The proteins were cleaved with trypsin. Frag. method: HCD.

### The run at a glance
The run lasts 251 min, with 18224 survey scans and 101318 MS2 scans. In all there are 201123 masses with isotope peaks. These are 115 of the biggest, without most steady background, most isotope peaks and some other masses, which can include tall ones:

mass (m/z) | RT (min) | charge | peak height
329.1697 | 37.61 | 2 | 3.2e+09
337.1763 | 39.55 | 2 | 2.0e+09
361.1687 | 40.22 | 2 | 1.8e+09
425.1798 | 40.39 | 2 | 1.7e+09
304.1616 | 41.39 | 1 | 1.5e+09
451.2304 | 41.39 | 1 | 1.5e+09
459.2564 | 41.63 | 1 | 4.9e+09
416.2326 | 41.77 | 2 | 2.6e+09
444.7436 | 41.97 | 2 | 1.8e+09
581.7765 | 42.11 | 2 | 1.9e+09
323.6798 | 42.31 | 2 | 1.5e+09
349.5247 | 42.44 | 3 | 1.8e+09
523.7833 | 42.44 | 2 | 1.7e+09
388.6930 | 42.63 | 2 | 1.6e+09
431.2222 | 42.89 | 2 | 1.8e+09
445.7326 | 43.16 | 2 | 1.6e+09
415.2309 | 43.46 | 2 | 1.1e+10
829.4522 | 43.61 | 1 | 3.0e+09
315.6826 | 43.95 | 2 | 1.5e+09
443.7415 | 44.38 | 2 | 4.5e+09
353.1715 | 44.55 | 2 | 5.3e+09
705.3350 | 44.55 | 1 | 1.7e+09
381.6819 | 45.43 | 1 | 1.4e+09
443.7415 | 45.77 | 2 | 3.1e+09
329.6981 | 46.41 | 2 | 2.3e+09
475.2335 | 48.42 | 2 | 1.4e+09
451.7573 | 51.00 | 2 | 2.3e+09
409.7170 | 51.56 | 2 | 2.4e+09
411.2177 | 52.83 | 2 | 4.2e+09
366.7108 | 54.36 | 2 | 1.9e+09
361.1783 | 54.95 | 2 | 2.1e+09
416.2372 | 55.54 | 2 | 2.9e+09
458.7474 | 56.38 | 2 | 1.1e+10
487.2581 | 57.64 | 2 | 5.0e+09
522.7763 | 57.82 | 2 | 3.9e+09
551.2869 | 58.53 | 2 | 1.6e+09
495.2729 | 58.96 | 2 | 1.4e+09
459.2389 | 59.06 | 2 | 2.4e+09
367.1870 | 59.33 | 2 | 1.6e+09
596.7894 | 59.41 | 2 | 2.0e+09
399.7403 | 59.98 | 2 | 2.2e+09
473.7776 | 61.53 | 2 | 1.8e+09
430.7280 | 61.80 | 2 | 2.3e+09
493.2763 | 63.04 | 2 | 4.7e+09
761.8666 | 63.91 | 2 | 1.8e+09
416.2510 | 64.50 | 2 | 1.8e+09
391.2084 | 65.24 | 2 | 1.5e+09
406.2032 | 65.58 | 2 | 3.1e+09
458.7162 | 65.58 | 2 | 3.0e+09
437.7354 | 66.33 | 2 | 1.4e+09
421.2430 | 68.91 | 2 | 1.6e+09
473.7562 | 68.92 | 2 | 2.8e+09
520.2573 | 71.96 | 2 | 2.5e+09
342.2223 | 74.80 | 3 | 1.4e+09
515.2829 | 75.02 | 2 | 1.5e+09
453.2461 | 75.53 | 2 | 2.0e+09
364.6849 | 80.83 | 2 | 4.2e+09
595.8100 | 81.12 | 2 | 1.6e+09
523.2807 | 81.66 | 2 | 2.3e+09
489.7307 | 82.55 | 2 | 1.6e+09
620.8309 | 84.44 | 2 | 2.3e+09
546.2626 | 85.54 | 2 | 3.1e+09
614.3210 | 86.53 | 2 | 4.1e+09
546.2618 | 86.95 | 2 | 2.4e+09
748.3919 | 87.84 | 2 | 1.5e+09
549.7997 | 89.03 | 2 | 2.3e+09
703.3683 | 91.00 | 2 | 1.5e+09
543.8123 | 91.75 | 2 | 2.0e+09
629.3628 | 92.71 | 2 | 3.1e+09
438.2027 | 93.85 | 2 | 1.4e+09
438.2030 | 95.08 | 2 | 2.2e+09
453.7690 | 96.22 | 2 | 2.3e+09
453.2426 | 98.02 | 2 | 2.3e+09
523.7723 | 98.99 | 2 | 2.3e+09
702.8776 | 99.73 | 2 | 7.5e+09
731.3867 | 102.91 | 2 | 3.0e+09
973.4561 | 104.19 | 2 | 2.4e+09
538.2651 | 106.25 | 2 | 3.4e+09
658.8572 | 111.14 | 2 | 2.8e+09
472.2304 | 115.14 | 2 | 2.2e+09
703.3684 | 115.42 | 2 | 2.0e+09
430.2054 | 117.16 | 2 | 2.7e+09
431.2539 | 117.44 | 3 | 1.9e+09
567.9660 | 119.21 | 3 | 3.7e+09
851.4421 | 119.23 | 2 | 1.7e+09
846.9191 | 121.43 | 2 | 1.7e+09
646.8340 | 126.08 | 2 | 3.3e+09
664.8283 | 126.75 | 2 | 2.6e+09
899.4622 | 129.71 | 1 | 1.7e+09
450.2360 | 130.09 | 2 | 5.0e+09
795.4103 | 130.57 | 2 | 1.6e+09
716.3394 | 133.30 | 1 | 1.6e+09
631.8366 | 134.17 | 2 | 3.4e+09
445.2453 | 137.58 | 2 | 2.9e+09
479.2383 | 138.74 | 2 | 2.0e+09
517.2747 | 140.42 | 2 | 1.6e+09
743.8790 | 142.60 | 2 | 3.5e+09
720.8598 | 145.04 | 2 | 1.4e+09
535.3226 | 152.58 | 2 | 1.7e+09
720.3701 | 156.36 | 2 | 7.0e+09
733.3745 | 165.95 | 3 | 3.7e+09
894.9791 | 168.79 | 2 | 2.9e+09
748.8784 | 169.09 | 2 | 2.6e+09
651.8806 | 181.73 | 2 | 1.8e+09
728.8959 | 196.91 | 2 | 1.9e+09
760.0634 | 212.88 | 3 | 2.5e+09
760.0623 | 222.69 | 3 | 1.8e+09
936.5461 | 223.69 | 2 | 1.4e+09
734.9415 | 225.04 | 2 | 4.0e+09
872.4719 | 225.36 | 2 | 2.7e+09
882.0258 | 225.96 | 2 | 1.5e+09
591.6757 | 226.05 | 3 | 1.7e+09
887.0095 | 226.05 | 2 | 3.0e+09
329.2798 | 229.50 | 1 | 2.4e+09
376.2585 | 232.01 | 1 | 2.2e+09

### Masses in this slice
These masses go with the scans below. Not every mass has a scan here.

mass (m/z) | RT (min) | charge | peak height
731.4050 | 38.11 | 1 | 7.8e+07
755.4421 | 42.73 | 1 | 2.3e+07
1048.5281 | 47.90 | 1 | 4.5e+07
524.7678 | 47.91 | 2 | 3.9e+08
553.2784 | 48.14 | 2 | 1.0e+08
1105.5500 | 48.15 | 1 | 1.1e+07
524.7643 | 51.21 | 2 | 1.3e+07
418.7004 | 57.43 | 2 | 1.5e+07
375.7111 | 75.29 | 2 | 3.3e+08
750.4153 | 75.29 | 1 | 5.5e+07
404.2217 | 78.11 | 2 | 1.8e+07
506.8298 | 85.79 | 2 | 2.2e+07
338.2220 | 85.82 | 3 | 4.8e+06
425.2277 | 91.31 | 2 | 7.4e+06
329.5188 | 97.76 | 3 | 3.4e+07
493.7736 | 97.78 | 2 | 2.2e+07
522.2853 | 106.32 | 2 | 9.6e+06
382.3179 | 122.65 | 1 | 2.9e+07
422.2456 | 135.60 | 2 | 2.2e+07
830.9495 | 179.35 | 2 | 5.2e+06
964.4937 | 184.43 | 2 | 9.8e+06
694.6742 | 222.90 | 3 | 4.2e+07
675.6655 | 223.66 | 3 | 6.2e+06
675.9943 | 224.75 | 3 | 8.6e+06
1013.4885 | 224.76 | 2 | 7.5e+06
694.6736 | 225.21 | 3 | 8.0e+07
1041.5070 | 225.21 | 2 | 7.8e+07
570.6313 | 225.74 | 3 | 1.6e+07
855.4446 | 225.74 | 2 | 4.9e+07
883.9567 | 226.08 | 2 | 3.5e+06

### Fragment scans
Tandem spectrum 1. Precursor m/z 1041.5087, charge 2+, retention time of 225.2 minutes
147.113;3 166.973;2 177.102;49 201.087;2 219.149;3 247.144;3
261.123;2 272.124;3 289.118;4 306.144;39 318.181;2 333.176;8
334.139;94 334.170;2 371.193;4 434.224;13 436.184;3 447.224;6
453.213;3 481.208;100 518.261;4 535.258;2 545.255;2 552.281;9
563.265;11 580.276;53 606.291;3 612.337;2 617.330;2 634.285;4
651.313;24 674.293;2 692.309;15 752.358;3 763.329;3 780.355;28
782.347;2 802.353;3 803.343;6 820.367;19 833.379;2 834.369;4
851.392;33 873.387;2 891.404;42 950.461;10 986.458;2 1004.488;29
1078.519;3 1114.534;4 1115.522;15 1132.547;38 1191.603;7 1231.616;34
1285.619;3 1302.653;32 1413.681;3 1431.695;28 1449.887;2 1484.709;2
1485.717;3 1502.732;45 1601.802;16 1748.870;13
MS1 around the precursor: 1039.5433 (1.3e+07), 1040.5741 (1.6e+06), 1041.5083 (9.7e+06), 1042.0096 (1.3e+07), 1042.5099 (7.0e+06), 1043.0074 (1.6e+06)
Assigned peaks:
147.113	y1
333.176	y3
434.224	y4
563.265	y5
692.309	y6
820.367	y7
891.404	y8
1004.488	y9
1132.547	y10
1231.616	y11
1302.653	y12
1431.695	y13
1502.732	y14
1601.802	y15
1748.870	y16
334.139	b2
481.208	b3
580.276	b4
651.313	b5
780.355	b6
851.392	b7
950.461	b8
1078.519	b9
1191.603	b10
545.255	y5-H2O
674.293	y6-H2O
802.353	y7-H2O
803.343	y7-NH3
873.387	y8-H2O
1114.534	y10-H2O
1115.522	y10-NH3
1285.619	y12-NH3
1413.681	y13-H2O
1484.709	y14-H2O
1485.717	y14-NH3
833.379	b7-H2O
177.102	a1
306.144	a2
453.213	a3
552.281	a4
752.358	a6
201.087	internal-AE
219.149	internal-FV-CO
247.144	internal-FV
272.124	internal-AEA
318.181	internal-FVA
371.193	internal-VAEA
447.224	internal-EFVA
Likeliest peptide: [Carbamidomethyl]-FEFVAEAVQLAQEETGEK (45%); alternatively FE[Carbamidomethyl]FVAEAVQLAQEETGEK (20%)

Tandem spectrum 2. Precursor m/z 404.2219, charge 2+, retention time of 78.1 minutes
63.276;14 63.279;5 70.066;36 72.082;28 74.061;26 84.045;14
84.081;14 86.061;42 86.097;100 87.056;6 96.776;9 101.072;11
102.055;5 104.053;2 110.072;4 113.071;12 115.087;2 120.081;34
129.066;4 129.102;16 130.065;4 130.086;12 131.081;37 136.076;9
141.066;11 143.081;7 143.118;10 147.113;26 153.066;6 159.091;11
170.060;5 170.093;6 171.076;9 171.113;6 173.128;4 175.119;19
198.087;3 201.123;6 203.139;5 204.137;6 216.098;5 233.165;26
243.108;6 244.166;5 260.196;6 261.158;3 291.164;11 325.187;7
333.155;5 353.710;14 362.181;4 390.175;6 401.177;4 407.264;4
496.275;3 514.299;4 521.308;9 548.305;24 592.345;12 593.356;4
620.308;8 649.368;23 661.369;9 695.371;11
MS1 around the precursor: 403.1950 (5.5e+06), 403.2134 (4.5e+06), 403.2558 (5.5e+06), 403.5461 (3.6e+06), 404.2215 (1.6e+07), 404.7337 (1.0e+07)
Assigned peaks:
147.113	y1
260.196	y2
407.264	y3
521.308	y4
261.158	y4^2+
592.345	y5
649.368	y6
325.187	y6^2+
216.098	b2
401.177	b4
129.102	y1-H2O
130.086	y1-NH3
198.087	b2-H2O
131.081	a1
243.108	internal-GAN
333.155	internal-ANF
390.175	internal-GANF
74.061	immonium T
84.081	immonium K-NH3
86.097	immonium L/I
87.056	immonium N
120.081	immonium F
Likeliest peptide: [Carbamidomethyl]-TGANFLK (85%)

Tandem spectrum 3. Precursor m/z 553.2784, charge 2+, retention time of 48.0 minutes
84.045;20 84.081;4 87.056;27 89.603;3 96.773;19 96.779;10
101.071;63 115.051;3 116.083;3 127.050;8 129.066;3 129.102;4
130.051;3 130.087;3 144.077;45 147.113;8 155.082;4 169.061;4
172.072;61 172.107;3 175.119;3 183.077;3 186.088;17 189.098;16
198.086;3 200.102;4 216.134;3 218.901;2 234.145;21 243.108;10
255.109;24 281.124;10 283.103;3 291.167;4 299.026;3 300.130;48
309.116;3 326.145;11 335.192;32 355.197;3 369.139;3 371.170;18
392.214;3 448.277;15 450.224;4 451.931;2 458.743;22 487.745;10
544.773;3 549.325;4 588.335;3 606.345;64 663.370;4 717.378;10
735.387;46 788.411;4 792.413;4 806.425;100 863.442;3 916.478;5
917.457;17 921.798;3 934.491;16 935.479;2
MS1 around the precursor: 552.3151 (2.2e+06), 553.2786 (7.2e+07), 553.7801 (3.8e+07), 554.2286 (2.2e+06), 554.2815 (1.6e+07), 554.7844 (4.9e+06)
Assigned peaks:
147.113	y1
234.145	y2
335.192	y3
448.277	y4
549.325	y5
606.345	y6
735.387	y7
806.425	y8
934.491	y9
115.051	b1
172.072	b2
300.130	b3
371.170	b4
129.102	y1-H2O
130.087	y1-NH3
216.134	y2-H2O
588.335	y6-H2O
717.378	y7-H2O
788.411	y8-H2O
916.478	y9-H2O
917.457	y9-NH3
458.743	y9-H2O^2+
487.745	y10-NH3^2+
283.103	b3-NH3
87.056	a1
144.077	a2
172.107	internal-QA-CO
186.088	internal-GQ
200.102	internal-QA
84.045	immonium E-H2O
84.081	immonium K-NH3
101.071	immonium Q
Likeliest peptide: [Carbamidomethyl]-GGQAEGTLTSK (90%)

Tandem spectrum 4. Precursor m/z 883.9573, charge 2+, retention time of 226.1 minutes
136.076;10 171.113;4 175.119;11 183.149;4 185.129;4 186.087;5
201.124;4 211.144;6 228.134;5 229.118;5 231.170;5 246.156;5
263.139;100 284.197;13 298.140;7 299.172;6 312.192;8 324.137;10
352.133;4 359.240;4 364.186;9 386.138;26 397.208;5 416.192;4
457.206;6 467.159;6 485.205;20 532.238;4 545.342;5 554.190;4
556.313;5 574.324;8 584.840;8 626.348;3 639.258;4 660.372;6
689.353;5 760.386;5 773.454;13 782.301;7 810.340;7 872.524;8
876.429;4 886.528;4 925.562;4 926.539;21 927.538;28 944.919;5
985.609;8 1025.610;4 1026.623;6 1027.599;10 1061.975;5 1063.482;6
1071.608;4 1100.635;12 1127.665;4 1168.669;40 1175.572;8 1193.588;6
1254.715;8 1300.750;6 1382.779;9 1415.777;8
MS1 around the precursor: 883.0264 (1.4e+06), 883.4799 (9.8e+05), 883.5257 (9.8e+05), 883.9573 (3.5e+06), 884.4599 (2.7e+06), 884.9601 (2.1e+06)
Assigned peaks:
175.119	y1
246.156	y2
545.342	y5
660.372	y6
773.454	y7
872.524	y8
985.609	y9
1100.635	y10
1300.750	y12
1415.777	y13
352.133	b2
467.159	b3
554.190	b4
782.301	b6
324.137	a2
284.197	internal-IVA
136.076	immonium Y
Likeliest peptide: [Carbamidomethyl]-MYDSLDLVIDSIVAR (70%)

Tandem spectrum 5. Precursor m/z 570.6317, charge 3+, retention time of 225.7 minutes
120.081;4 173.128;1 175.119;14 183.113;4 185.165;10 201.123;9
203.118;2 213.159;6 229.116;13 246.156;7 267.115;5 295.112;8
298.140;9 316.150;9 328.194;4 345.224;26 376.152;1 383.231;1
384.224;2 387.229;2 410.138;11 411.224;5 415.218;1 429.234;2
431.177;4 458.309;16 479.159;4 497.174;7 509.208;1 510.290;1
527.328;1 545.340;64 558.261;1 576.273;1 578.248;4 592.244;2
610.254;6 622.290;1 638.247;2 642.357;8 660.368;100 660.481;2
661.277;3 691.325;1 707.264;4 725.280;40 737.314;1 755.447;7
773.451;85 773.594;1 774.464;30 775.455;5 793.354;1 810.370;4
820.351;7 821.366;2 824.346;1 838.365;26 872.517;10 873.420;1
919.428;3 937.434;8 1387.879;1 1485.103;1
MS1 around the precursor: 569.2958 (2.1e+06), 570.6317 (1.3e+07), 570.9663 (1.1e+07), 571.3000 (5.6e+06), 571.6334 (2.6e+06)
Assigned peaks:
175.119	y1
246.156	y2
345.224	y3
458.309	y4
545.340	y5
660.368	y6
773.451	y7
387.229	y7^2+
872.517	y8
295.112	b2
410.138	b3
497.174	b4
610.254	b5
725.280	b6
838.365	b7
937.434	b8
527.328	y5-H2O
642.357	y6-H2O
755.447	y7-H2O
479.159	b4-H2O
592.244	b5-H2O
707.264	b6-H2O
820.351	b7-H2O
919.428	b8-H2O
267.115	a2
810.370	a7
173.128	internal-SL-CO
183.113	internal-SL-H2O
185.165	internal-LV-CO
201.123	internal-SL
213.159	internal-LV
229.116	internal-LD
298.140	internal-DSL-H2O
316.150	internal-DSL
415.218	internal-VIDS
429.234	internal-SLDL
431.177	internal-DSLD
Likeliest peptide: MYDSLDLVIDSIVAR (99%)

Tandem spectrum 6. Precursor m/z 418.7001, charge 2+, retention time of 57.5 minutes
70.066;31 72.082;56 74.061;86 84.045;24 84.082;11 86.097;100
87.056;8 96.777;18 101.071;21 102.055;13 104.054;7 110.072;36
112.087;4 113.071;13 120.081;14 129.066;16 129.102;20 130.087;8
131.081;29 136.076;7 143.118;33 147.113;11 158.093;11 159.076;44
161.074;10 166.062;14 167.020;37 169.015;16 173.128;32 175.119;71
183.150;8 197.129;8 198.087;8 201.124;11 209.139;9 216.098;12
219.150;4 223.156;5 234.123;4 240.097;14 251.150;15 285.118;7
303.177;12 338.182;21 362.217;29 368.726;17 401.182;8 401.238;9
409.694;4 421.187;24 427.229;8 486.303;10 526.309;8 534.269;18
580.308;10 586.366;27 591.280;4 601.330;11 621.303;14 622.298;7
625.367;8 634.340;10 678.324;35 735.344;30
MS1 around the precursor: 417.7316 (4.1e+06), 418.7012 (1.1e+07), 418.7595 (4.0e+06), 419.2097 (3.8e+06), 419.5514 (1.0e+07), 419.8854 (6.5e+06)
Assigned peaks:
175.119	y1
421.187	y3
534.269	y4
621.303	y5
678.324	y6
735.344	y7
159.076	b2
216.098	b3
158.093	y1-NH3
198.087	b3-H2O
285.118	b4-H2O
74.061	a1
131.081	a2
409.694	prec-H2O^2+
173.128	internal-SL-CO
201.124	internal-SL
86.097	immonium L/I
104.054	immonium M
112.087	immonium R-NH3
Likeliest peptide: TGGSLMDR (99%)

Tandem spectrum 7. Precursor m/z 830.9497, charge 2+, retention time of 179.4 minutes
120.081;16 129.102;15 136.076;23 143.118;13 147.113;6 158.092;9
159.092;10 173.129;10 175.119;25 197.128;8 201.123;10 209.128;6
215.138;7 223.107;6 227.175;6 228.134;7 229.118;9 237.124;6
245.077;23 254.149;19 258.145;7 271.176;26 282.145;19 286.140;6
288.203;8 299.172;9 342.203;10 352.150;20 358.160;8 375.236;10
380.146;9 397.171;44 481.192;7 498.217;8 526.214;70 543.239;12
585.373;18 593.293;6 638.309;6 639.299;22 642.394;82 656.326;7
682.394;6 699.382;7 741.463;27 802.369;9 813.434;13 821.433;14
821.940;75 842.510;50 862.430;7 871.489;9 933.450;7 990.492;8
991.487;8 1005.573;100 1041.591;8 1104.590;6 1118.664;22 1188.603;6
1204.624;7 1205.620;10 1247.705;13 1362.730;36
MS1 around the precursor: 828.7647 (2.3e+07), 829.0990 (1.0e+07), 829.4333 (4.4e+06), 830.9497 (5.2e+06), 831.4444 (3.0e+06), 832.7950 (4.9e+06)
Assigned peaks: none
Likeliest peptide: no confident match

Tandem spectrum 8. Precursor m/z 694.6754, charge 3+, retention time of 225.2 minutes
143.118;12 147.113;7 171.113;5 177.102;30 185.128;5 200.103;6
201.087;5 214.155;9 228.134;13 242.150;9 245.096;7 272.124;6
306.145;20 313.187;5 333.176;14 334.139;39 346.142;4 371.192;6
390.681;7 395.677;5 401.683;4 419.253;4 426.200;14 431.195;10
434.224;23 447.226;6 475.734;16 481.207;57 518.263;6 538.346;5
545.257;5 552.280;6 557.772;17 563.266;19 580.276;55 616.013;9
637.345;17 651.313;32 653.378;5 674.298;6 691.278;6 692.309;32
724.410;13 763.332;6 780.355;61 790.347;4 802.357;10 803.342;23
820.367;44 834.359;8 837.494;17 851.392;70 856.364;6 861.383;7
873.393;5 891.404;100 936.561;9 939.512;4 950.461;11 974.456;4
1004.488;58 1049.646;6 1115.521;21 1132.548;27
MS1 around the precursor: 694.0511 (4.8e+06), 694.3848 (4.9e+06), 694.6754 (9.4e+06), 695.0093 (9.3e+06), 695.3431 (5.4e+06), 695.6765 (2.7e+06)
Assigned peaks:
147.113	y1
333.176	y3
434.224	y4
563.266	y5
692.309	y6
820.367	y7
891.404	y8
1004.488	y9
1132.548	y10
334.139	b2
481.207	b3
580.276	b4
651.313	b5
780.355	b6
851.392	b7
950.461	b8
545.257	y5-H2O
674.298	y6-H2O
802.357	y7-H2O
803.342	y7-NH3
401.683	y7-H2O^2+
873.393	y8-H2O
1115.521	y10-NH3
557.772	y10-H2O^2+
177.102	a1
306.145	a2
552.280	a4
143.118	internal-VA-CO
171.113	internal-VA
185.128	internal-LA
200.103	internal-AQ
201.087	internal-AE
214.155	internal-QL-CO
228.134	internal-VQ
242.150	internal-QL
272.124	internal-AEA
313.187	internal-QLA
371.192	internal-VAEA
447.226	internal-EFVA
Likeliest peptide: [Carbamidomethyl]-FEFVAEAVQLAQEETGEK (70%)

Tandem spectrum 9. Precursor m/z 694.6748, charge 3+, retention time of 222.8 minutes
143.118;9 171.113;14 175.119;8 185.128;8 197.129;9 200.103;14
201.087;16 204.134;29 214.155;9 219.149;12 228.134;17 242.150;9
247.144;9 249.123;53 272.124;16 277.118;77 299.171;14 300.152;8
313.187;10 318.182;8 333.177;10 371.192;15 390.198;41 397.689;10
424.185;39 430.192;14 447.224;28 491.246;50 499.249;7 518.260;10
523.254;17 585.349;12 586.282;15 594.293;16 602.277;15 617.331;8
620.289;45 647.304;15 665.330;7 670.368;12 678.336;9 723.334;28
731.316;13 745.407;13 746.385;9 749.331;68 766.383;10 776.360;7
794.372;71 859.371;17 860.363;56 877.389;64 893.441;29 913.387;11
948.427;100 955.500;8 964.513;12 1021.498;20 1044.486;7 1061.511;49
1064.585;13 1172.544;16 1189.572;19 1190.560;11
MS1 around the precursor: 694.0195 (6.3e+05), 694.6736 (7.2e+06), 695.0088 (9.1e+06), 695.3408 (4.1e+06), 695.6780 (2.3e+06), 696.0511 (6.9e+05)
Assigned peaks:
204.134	y1
333.177	y2
390.198	y3
491.246	y4
620.289	y5
749.331	y6
877.389	y7
948.427	y8
1061.511	y9
1189.572	y10
277.118	b2
424.185	b3
523.254	b4
594.293	b5
723.334	b6
794.372	b7
893.441	b8
1021.498	b9
602.277	y5-H2O
731.316	y6-H2O
860.363	y7-NH3
430.192	y7-H2O^2+
1044.486	y9-NH3
1172.544	y10-NH3
586.282	y10-H2O^2+
776.360	b7-H2O
249.123	a2
143.118	internal-VA-CO
171.113	internal-VA
185.128	internal-LA
200.103	internal-AQ
201.087	internal-AE
214.155	internal-QL-CO
219.149	internal-FV-CO
228.134	internal-VQ
242.150	internal-QL
247.144	internal-FV
272.124	internal-AEA
299.171	internal-AVQ
313.187	internal-QLA
318.182	internal-FVA
371.192	internal-VAEA
447.224	internal-EFVA
Likeliest peptide: FEFVAEAVQLAQEETGEK[Carbamidomethyl] (65%); alternatively FEFVAEAVQLAQEETGE[Carbamidomethyl]K (10%)

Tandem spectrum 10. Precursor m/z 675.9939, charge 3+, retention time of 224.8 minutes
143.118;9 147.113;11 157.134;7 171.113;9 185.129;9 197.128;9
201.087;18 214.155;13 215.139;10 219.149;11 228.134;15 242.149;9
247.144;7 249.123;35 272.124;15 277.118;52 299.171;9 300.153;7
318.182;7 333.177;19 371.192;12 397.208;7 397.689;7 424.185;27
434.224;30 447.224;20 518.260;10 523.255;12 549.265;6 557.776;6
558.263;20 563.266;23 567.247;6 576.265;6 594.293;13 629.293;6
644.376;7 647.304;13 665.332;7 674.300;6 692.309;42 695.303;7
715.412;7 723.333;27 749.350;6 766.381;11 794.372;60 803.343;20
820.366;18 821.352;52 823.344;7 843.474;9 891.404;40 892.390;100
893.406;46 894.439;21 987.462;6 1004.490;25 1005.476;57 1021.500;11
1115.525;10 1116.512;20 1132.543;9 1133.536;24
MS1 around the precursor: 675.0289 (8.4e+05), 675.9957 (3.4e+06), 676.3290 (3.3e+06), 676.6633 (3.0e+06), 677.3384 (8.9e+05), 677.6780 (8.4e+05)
Assigned peaks:
147.113	y1
333.177	y3
434.224	y4
563.266	y5
692.309	y6
821.352	y7
892.390	y8
1005.476	y9
1133.536	y10
277.118	b2
424.185	b3
523.255	b4
594.293	b5
723.333	b6
794.372	b7
1021.500	b9
674.300	y6-H2O
803.343	y7-H2O
987.462	y9-H2O
1115.525	y10-H2O
1116.512	y10-NH3
558.263	y10-H2O^2+
249.123	a2
766.381	a7
143.118	internal-VA-CO
157.134	internal-LA-CO
171.113	internal-VA
185.129	internal-LA
201.087	internal-AE
214.155	internal-QL-CO
219.149	internal-FV-CO
228.134	internal-VQ
242.149	internal-QL
247.144	internal-FV
272.124	internal-AEA
299.171	internal-AVQ
300.153	internal-VAE
318.182	internal-FVA
371.192	internal-VAEA
447.224	internal-EFVA
Likeliest peptide: FEFVAEAVQLAQ[Deamidated]EETGEK (95%)

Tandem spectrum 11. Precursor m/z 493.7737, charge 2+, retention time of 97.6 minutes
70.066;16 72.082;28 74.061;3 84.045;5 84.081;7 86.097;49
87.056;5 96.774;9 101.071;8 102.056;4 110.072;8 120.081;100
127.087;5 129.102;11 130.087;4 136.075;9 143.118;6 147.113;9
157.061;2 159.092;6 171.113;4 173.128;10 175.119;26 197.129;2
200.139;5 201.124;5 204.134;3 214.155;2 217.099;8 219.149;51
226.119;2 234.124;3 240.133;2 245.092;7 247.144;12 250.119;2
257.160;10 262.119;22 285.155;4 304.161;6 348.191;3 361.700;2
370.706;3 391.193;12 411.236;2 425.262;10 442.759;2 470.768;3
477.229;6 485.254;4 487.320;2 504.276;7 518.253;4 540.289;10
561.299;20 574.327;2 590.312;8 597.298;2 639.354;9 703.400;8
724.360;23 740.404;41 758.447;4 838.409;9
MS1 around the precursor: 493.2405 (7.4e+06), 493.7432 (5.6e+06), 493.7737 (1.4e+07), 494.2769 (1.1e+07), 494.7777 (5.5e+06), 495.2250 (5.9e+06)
Assigned peaks:
175.119	y1
425.262	y3
540.289	y4
639.354	y5
740.404	y6
370.706	y6^2+
247.144	b2
348.191	b3
361.700	y6-H2O^2+
411.236	y7-H2O^2+
219.149	a2
173.128	internal-VT-CO
201.124	internal-VT
72.082	immonium V
74.061	immonium T
86.097	immonium L/I
110.072	immonium H
120.081	immonium F
Likeliest peptide: FVTVDLHR (95%)
Probably co-isolated: FNYGLSER, 2+, precursor 493.24. Ions: b2 262.119, y2 304.161, y3 391.193, y4 504.276, y5 561.299, y6 724.360, y7 838.409

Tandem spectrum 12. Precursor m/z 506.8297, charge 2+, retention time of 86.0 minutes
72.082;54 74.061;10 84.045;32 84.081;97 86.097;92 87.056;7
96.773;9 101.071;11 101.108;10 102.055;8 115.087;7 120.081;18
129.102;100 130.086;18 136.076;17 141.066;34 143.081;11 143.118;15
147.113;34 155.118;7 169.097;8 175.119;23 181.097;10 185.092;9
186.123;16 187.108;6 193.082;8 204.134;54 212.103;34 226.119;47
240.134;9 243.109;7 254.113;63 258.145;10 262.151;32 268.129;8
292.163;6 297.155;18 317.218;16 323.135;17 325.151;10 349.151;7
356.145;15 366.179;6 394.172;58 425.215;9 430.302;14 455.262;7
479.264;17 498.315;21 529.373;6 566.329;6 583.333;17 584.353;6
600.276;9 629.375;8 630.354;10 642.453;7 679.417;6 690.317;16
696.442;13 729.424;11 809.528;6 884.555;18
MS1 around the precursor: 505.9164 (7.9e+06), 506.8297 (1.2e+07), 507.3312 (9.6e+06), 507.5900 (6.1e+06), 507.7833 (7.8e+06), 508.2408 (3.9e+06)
Assigned peaks:
147.113	y1
204.134	y2
317.218	y3
430.302	y4
529.373	y5
642.453	y6
884.555	y8
696.442	b6
809.528	b7
129.102	y1-H2O
130.086	y1-NH3
186.123	y2-H2O
187.108	y2-NH3
226.119	b2-NH3
566.329	b5-NH3
679.417	b6-NH3
101.108	a1
498.315	prec-NH3^2+
455.262	internal-NQLV
72.082	immonium V
84.045	immonium Q-NH3
84.081	immonium K-NH3
86.097	immonium L/I
87.056	immonium N
101.071	immonium Q
Likeliest peptide: KNQLVLIGK (99%)

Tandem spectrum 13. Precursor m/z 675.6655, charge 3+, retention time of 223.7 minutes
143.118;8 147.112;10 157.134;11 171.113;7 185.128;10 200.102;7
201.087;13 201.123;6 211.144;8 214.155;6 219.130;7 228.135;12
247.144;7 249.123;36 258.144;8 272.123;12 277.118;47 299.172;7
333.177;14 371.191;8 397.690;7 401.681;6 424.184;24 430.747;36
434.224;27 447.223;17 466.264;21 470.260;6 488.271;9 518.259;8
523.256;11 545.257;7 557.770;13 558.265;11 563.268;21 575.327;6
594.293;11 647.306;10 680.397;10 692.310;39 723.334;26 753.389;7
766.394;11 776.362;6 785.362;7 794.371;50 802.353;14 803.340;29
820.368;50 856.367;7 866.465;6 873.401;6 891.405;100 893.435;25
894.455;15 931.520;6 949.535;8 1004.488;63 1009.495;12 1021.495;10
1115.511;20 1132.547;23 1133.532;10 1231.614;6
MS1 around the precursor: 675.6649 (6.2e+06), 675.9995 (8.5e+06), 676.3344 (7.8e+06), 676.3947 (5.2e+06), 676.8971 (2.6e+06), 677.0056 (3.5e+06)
Relative to scan 10, the neutral mass is about 0.99 Da lighter. Shared peaks include scan 10's b6, b7, b9, y1, y3, y4, y5 and y6. Shifted by that mass: scan 10's y7 to 820.368, y8 to 891.405, y9 to 1004.488, y10 to 1132.547.
Assigned peaks:
147.112	y1
333.177	y3
434.224	y4
563.268	y5
692.310	y6
820.368	y7
891.405	y8
1004.488	y9
1132.547	y10
1231.614	y11
277.118	b2
424.184	b3
523.256	b4
594.293	b5
723.334	b6
794.371	b7
893.435	b8
1021.495	b9
258.144	y2-H2O
545.257	y5-H2O
802.353	y7-H2O
803.340	y7-NH3
401.681	y7-H2O^2+
873.401	y8-H2O
1115.511	y10-NH3
557.770	y10-H2O^2+
558.265	y10-NH3^2+
776.362	b7-H2O
249.123	a2
143.118	internal-VA-CO
157.134	internal-LA-CO
171.113	internal-VA
185.128	internal-LA
200.102	internal-AQ
201.087	internal-AE
228.135	internal-VQ
247.144	internal-FV
272.123	internal-AEA
299.172	internal-AVQ
371.191	internal-VAEA
447.223	internal-EFVA
Likeliest peptide: FEFVAEAVQLAQEETGEK (99%)

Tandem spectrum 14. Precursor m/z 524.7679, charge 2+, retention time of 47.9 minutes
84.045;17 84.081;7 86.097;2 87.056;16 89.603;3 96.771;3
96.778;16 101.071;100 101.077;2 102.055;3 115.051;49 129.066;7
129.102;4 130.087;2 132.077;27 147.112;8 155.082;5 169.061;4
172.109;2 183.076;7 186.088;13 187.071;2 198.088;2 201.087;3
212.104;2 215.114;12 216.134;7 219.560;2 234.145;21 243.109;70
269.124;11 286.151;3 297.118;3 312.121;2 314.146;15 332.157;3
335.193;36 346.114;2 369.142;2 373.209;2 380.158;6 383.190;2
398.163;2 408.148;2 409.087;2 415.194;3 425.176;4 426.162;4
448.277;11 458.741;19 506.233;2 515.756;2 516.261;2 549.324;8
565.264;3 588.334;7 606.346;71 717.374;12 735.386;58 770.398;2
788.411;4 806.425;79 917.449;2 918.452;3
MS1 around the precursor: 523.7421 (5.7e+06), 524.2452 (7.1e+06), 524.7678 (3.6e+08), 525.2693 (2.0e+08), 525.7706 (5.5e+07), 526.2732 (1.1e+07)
Against scan 3, this peptide measures about 57.02 Da lighter. The peaks in common include scan 3's y1, y2, y3, y4, y5, y6, y7 and y8. Moved by the same mass: scan 3's b2 to 115.051, b3 to 243.109, b4 to 314.146.
Assigned peaks:
147.112	y1
234.145	y2
335.193	y3
448.277	y4
549.324	y5
606.346	y6
735.386	y7
806.425	y8
115.051	b2
243.109	b3
314.146	b4
129.102	y1-H2O
130.087	y1-NH3
216.134	y2-H2O
588.334	y6-H2O
717.374	y7-H2O
788.411	y8-H2O
458.741	y9-H2O^2+
297.118	b4-NH3
425.176	b5-H2O
426.162	b5-NH3
87.056	a2
215.114	a3
286.151	a4
515.756	prec-H2O^2+
169.061	internal-EG-H2O
183.076	internal-AE-H2O
186.088	internal-GQ
187.071	internal-EG
201.087	internal-AE
373.209	internal-GTLT
84.045	immonium E-H2O
84.081	immonium K-NH3
86.097	immonium L/I
101.071	immonium Q
102.055	immonium E
516.261	prec-H2O^2+ isotope
Likeliest peptide: GGQAEGTLTSK (99%)

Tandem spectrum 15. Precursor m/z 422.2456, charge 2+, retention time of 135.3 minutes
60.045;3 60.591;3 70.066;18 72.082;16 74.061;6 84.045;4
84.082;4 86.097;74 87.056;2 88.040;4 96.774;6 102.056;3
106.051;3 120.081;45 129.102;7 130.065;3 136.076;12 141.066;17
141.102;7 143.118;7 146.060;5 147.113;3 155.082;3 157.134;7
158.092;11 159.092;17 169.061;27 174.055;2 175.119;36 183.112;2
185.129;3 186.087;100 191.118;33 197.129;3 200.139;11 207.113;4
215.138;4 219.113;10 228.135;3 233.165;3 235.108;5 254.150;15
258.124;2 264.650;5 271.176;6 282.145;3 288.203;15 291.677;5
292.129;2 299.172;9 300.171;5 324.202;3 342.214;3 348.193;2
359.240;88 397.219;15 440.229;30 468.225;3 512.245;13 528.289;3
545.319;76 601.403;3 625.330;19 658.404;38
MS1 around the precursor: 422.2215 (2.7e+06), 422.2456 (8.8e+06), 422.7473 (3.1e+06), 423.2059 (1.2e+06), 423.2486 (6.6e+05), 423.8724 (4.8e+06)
Assigned peaks:
175.119	y1
288.203	y2
359.240	y3
545.319	y4
658.404	y5
186.087	b2
299.172	b3
342.214	y3-NH3
528.289	y4-NH3
264.650	y4-NH3^2+
169.061	b2-NH3
282.145	b3-NH3
468.225	b4-NH3
158.092	a2
271.176	a3
157.134	internal-AL-CO
185.129	internal-AL
200.139	internal-NL-CO
228.135	internal-NL
258.124	internal-WA
300.171	internal-LW
86.097	immonium L/I
87.056	immonium N
159.092	immonium W
Likeliest peptide: ANLWALR (99%)

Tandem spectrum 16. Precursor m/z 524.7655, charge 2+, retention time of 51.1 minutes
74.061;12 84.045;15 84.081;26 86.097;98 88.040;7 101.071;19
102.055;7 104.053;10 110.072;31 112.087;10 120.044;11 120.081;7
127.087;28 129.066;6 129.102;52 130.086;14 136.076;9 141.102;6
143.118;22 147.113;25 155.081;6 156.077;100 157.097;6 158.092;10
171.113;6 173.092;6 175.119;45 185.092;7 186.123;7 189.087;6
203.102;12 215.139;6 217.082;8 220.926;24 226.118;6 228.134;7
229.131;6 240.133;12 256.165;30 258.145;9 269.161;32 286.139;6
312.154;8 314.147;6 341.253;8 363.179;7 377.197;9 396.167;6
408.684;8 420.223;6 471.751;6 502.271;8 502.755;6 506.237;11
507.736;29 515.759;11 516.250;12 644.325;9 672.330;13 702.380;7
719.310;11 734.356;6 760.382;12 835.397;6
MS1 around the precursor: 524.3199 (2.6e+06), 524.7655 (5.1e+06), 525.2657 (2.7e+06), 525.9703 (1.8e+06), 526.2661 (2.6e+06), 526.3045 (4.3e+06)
Assigned peaks:
175.119	y1
377.197	y3
506.237	y4
734.356	y6
835.397	y7
672.330	b5
158.092	y1-NH3
229.131	y2-NH3
515.759	prec-H2O^2+
516.250	prec-NH3^2+
74.061	immonium T
84.045	immonium E-H2O
102.055	immonium E
104.053	immonium M
112.087	immonium R-NH3
Likeliest peptide: [Carbamidomethyl]-RTVEEMAR (30%)

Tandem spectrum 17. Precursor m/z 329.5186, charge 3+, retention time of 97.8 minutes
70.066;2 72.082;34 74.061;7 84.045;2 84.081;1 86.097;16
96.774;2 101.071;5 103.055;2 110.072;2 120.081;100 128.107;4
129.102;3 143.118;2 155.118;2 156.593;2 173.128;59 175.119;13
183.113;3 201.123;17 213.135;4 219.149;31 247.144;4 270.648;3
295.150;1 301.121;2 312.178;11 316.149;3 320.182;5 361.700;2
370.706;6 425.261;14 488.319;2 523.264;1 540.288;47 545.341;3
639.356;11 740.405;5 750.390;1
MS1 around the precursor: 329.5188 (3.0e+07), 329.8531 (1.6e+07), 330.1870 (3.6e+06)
Same neutral mass as scan 11, at another charge and at about the same time. Recurring here: that scan's b2, y1, y3, y4, y5, y6 and y6^2+.
Assigned peaks:
175.119	y1
312.178	y2
156.593	y2^2+
425.261	y3
213.135	y3^2+
540.288	y4
270.648	y4^2+
639.356	y5
320.182	y5^2+
740.405	y6
370.706	y6^2+
247.144	b2
295.150	y2-NH3
523.264	y4-NH3
361.700	y6-H2O^2+
219.149	a2
173.128	internal-VT-CO
183.113	internal-VT-H2O
201.123	internal-VT
316.149	internal-TVD
72.082	immonium V
74.061	immonium T
86.097	immonium L/I
110.072	immonium H
120.081	immonium F
Likeliest peptide: FVTVDLHR (99%)

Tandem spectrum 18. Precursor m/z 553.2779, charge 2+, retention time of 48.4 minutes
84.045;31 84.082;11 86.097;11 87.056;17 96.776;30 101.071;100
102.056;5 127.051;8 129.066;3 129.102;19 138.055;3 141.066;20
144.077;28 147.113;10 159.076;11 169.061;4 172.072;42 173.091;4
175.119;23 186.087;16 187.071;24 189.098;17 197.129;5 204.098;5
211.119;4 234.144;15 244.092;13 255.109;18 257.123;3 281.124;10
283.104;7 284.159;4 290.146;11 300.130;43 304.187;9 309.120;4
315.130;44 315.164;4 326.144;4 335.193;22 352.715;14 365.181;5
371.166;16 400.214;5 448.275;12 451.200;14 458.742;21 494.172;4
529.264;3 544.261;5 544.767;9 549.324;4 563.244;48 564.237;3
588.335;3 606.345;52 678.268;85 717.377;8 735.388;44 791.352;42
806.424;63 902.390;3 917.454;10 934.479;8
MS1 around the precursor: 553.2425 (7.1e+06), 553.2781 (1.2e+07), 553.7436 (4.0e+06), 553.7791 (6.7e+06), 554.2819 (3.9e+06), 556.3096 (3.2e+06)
Same precursor as scan 3 and at about the same time. Recurring here: scan 3's y2, y3, y4, y5, y6, y7, y8 and y9.
Assigned peaks:
147.113	y1
234.144	y2
335.193	y3
448.275	y4
549.324	y5
606.345	y6
735.388	y7
806.424	y8
934.479	y9
172.072	b2
300.130	b3
371.166	b4
129.102	y1-H2O
588.335	y6-H2O
717.377	y7-H2O
917.454	y9-NH3
458.742	y9-H2O^2+
283.104	b3-NH3
87.056	a1
144.077	a2
544.767	prec-NH3^2+
257.123	internal-GQA
84.045	immonium E-H2O
84.082	immonium K-NH3
86.097	immonium L/I
101.071	immonium Q
102.056	immonium E
Likeliest peptide: [Carbamidomethyl]-GGQAEGTLTSK (70%)

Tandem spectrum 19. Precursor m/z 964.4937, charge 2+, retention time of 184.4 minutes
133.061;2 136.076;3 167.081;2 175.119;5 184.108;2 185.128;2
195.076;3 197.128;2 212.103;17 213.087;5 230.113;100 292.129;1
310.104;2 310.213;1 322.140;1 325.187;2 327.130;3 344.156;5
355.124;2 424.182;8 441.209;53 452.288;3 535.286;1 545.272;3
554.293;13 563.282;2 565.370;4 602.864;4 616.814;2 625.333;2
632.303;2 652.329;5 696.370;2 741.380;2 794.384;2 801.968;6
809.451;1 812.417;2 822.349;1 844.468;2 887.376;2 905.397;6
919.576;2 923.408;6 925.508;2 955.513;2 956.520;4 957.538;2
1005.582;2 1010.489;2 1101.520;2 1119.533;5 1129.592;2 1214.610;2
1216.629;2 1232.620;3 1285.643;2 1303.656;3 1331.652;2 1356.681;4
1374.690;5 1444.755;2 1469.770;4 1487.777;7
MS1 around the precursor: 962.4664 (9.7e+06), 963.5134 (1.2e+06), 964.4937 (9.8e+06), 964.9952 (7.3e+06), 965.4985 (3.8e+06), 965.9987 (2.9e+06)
Assigned peaks:
133.061	y1
230.113	y2
344.156	y3
441.209	y4
554.293	y5
625.333	y6
696.370	y7
809.451	y8
1005.582	y10
322.140	b3
563.282	b6
923.408	b10
1119.533	b12
1232.620	b13
1303.656	b14
1374.690	b15
1487.777	b16
212.103	y2-H2O
213.087	y2-NH3
327.130	y3-NH3
424.182	y4-NH3
545.272	b6-H2O
632.303	b7-H2O
905.397	b10-H2O
1101.520	b12-H2O
1214.610	b13-H2O
1285.643	b14-H2O
1356.681	b15-H2O
1469.770	b16-H2O
535.286	a6
185.128	internal-LA
197.128	internal-PV
292.129	internal-YGA
310.213	internal-PVL
325.187	internal-LPN
452.288	internal-PVLAA
565.370	internal-PVLAAL
136.076	immonium Y
Likeliest peptide: TYGAGLSGSEPVLAALPNPN (99%)

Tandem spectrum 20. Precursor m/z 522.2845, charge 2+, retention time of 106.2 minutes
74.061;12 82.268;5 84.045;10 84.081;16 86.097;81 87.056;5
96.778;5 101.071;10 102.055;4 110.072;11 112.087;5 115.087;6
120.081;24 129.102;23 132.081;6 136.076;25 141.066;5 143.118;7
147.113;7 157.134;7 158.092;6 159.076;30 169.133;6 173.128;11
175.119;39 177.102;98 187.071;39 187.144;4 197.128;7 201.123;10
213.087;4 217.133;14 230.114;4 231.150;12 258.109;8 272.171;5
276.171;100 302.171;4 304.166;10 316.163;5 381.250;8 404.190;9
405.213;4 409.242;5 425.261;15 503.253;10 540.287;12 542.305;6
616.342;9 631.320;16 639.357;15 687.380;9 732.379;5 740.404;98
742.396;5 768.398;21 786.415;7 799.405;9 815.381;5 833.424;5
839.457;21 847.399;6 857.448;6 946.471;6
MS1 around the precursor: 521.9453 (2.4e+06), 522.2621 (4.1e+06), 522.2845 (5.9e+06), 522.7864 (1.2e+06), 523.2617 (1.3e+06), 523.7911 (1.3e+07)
Relative to scan 17, this peptide measures about 57.02 Da heavier. Shared peaks include that scan's y1, y3, y4, y5 and y6. Moved by the same mass: scan 17's b2 to 304.166.
Assigned peaks:
175.119	y1
425.261	y3
540.287	y4
639.357	y5
740.404	y6
304.166	b2
405.213	b3
158.092	y1-NH3
177.102	a1
276.171	a2
173.128	internal-VT-CO
201.123	internal-VT
74.061	immonium T
86.097	immonium L/I
110.072	immonium H
112.087	immonium R-NH3
120.081	immonium F
Likeliest peptide: [Carbamidomethyl]-FVTVDLHR (70%)

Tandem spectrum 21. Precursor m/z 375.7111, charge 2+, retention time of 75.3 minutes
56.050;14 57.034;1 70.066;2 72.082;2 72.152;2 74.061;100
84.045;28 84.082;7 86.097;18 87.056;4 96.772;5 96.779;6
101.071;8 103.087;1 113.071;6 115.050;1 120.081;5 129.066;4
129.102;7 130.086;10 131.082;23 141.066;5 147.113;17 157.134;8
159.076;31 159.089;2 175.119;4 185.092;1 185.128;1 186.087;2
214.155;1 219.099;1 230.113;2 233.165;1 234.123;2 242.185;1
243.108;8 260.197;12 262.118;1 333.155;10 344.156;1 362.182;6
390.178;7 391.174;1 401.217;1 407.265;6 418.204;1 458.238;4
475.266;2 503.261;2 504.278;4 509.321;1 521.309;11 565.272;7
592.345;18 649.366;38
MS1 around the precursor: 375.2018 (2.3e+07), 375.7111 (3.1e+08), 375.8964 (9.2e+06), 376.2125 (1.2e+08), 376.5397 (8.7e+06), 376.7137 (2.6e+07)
Compared with scan 2, this peptide measures about 57.02 Da lighter. Shared peaks include scan 2's y1, y2, y3, y4, y5 and y6. Shifted by that mass: scan 2's b2 to 159.076, b4 to 344.156.
Assigned peaks:
147.113	y1
260.197	y2
407.265	y3
521.309	y4
592.345	y5
649.366	y6
159.076	b2
230.113	b3
344.156	b4
129.102	y1-H2O
130.086	y1-NH3
242.185	y2-H2O
504.278	y4-NH3
141.066	b2-H2O
74.061	a1
131.082	a2
101.071	internal-GA-CO
129.066	internal-GA
186.087	internal-AN
234.123	internal-NF-CO
243.108	internal-GAN
262.118	internal-NF
333.155	internal-ANF
390.178	internal-GANF
84.082	immonium K-NH3
86.097	immonium L/I
87.056	immonium N
120.081	immonium F
Likeliest peptide: TGANFLK (99%)

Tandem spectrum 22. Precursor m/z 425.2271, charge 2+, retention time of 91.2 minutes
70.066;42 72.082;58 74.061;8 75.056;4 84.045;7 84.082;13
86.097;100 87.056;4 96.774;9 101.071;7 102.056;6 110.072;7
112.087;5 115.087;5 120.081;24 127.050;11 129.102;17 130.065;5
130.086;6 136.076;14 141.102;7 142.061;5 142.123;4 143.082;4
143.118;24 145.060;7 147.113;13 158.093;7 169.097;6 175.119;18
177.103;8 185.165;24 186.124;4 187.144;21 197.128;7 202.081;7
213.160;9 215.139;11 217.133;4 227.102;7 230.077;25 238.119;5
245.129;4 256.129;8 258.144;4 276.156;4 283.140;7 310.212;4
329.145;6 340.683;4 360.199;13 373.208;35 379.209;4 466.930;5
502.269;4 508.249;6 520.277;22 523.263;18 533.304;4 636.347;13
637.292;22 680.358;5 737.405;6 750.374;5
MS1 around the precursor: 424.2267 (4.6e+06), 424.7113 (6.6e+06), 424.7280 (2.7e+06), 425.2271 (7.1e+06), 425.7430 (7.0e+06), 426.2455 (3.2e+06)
Assigned peaks:
175.119	y1
379.209	y3
508.249	y4
637.292	y5
750.374	y6
213.160	b2
158.093	y1-NH3
185.165	a2
72.082	immonium V
84.045	immonium E-H2O
86.097	immonium L/I
102.056	immonium E
112.087	immonium R-NH3
120.081	immonium F
Likeliest peptide: VLEEFGR (75%)

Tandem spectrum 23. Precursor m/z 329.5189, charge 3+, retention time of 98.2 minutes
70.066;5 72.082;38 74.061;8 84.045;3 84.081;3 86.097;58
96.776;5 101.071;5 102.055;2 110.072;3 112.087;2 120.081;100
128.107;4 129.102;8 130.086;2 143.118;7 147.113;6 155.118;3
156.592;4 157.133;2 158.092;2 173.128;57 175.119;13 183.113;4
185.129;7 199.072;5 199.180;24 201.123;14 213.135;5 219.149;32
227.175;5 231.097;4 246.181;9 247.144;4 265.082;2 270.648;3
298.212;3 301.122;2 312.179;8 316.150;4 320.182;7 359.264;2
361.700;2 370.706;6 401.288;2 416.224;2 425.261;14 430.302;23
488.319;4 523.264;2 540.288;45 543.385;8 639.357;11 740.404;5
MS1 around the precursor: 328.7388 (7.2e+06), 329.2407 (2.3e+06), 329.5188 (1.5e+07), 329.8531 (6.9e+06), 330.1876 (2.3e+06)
The same precursor as scan 17 and at about the same time. Shared peaks include that scan's y3, y3^2+, y4, y4^2+, y5, y5^2+, y6 and y6^2+.
Assigned peaks:
175.119	y1
312.179	y2
156.592	y2^2+
425.261	y3
213.135	y3^2+
540.288	y4
270.648	y4^2+
639.357	y5
320.182	y5^2+
740.404	y6
370.706	y6^2+
247.144	b2
158.092	y1-NH3
523.264	y4-NH3
361.700	y6-H2O^2+
219.149	a2
173.128	internal-VT-CO
183.113	internal-VT-H2O
201.123	internal-VT
316.150	internal-TVD
72.082	immonium V
74.061	immonium T
86.097	immonium L/I
110.072	immonium H
112.087	immonium R-NH3
120.081	immonium F
Likeliest peptide: FVTVDLHR (99%)

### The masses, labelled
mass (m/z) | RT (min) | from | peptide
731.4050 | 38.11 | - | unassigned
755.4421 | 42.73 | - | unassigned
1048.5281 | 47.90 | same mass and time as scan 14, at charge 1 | GGQAEGTLTSK
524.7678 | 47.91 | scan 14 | GGQAEGTLTSK
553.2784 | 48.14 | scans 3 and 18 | [Carbamidomethyl]-GGQAEGTLTSK
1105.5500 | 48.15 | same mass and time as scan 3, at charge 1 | [Carbamidomethyl]-GGQAEGTLTSK
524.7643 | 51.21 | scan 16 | [Carbamidomethyl]-RTVEEMAR (only a guess)
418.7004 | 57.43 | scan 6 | TGGSLMDR
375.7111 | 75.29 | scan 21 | TGANFLK
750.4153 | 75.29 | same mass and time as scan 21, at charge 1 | TGANFLK
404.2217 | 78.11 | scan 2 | [Carbamidomethyl]-TGANFLK
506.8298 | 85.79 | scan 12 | KNQLVLIGK
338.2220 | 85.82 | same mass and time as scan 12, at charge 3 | KNQLVLIGK
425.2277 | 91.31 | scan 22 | VLEEFGR (uncertain)
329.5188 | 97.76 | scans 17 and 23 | FVTVDLHR
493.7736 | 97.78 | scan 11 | FVTVDLHR
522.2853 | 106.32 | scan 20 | [Carbamidomethyl]-FVTVDLHR (uncertain)
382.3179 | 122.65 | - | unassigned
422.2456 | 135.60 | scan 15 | ANLWALR
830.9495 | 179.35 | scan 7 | unassigned
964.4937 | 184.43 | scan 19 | TYGAGLSGSEPVLAALPNPN
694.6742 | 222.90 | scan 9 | FEFVAEAVQLAQEETGEK[Carbamidomethyl] (uncertain)
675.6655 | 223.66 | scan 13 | FEFVAEAVQLAQEETGEK
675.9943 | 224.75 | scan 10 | FEFVAEAVQLAQ[Deamidated]EETGEK
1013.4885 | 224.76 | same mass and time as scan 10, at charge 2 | FEFVAEAVQLAQ[Deamidated]EETGEK
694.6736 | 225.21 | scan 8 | [Carbamidomethyl]-FEFVAEAVQLAQEETGEK (uncertain)
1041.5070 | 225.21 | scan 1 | [Carbamidomethyl]-FEFVAEAVQLAQEETGEK (only a guess)
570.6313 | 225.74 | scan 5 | MYDSLDLVIDSIVAR
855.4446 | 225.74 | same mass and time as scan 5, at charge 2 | MYDSLDLVIDSIVAR
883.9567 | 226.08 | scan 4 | [Carbamidomethyl]-MYDSLDLVIDSIVAR (uncertain)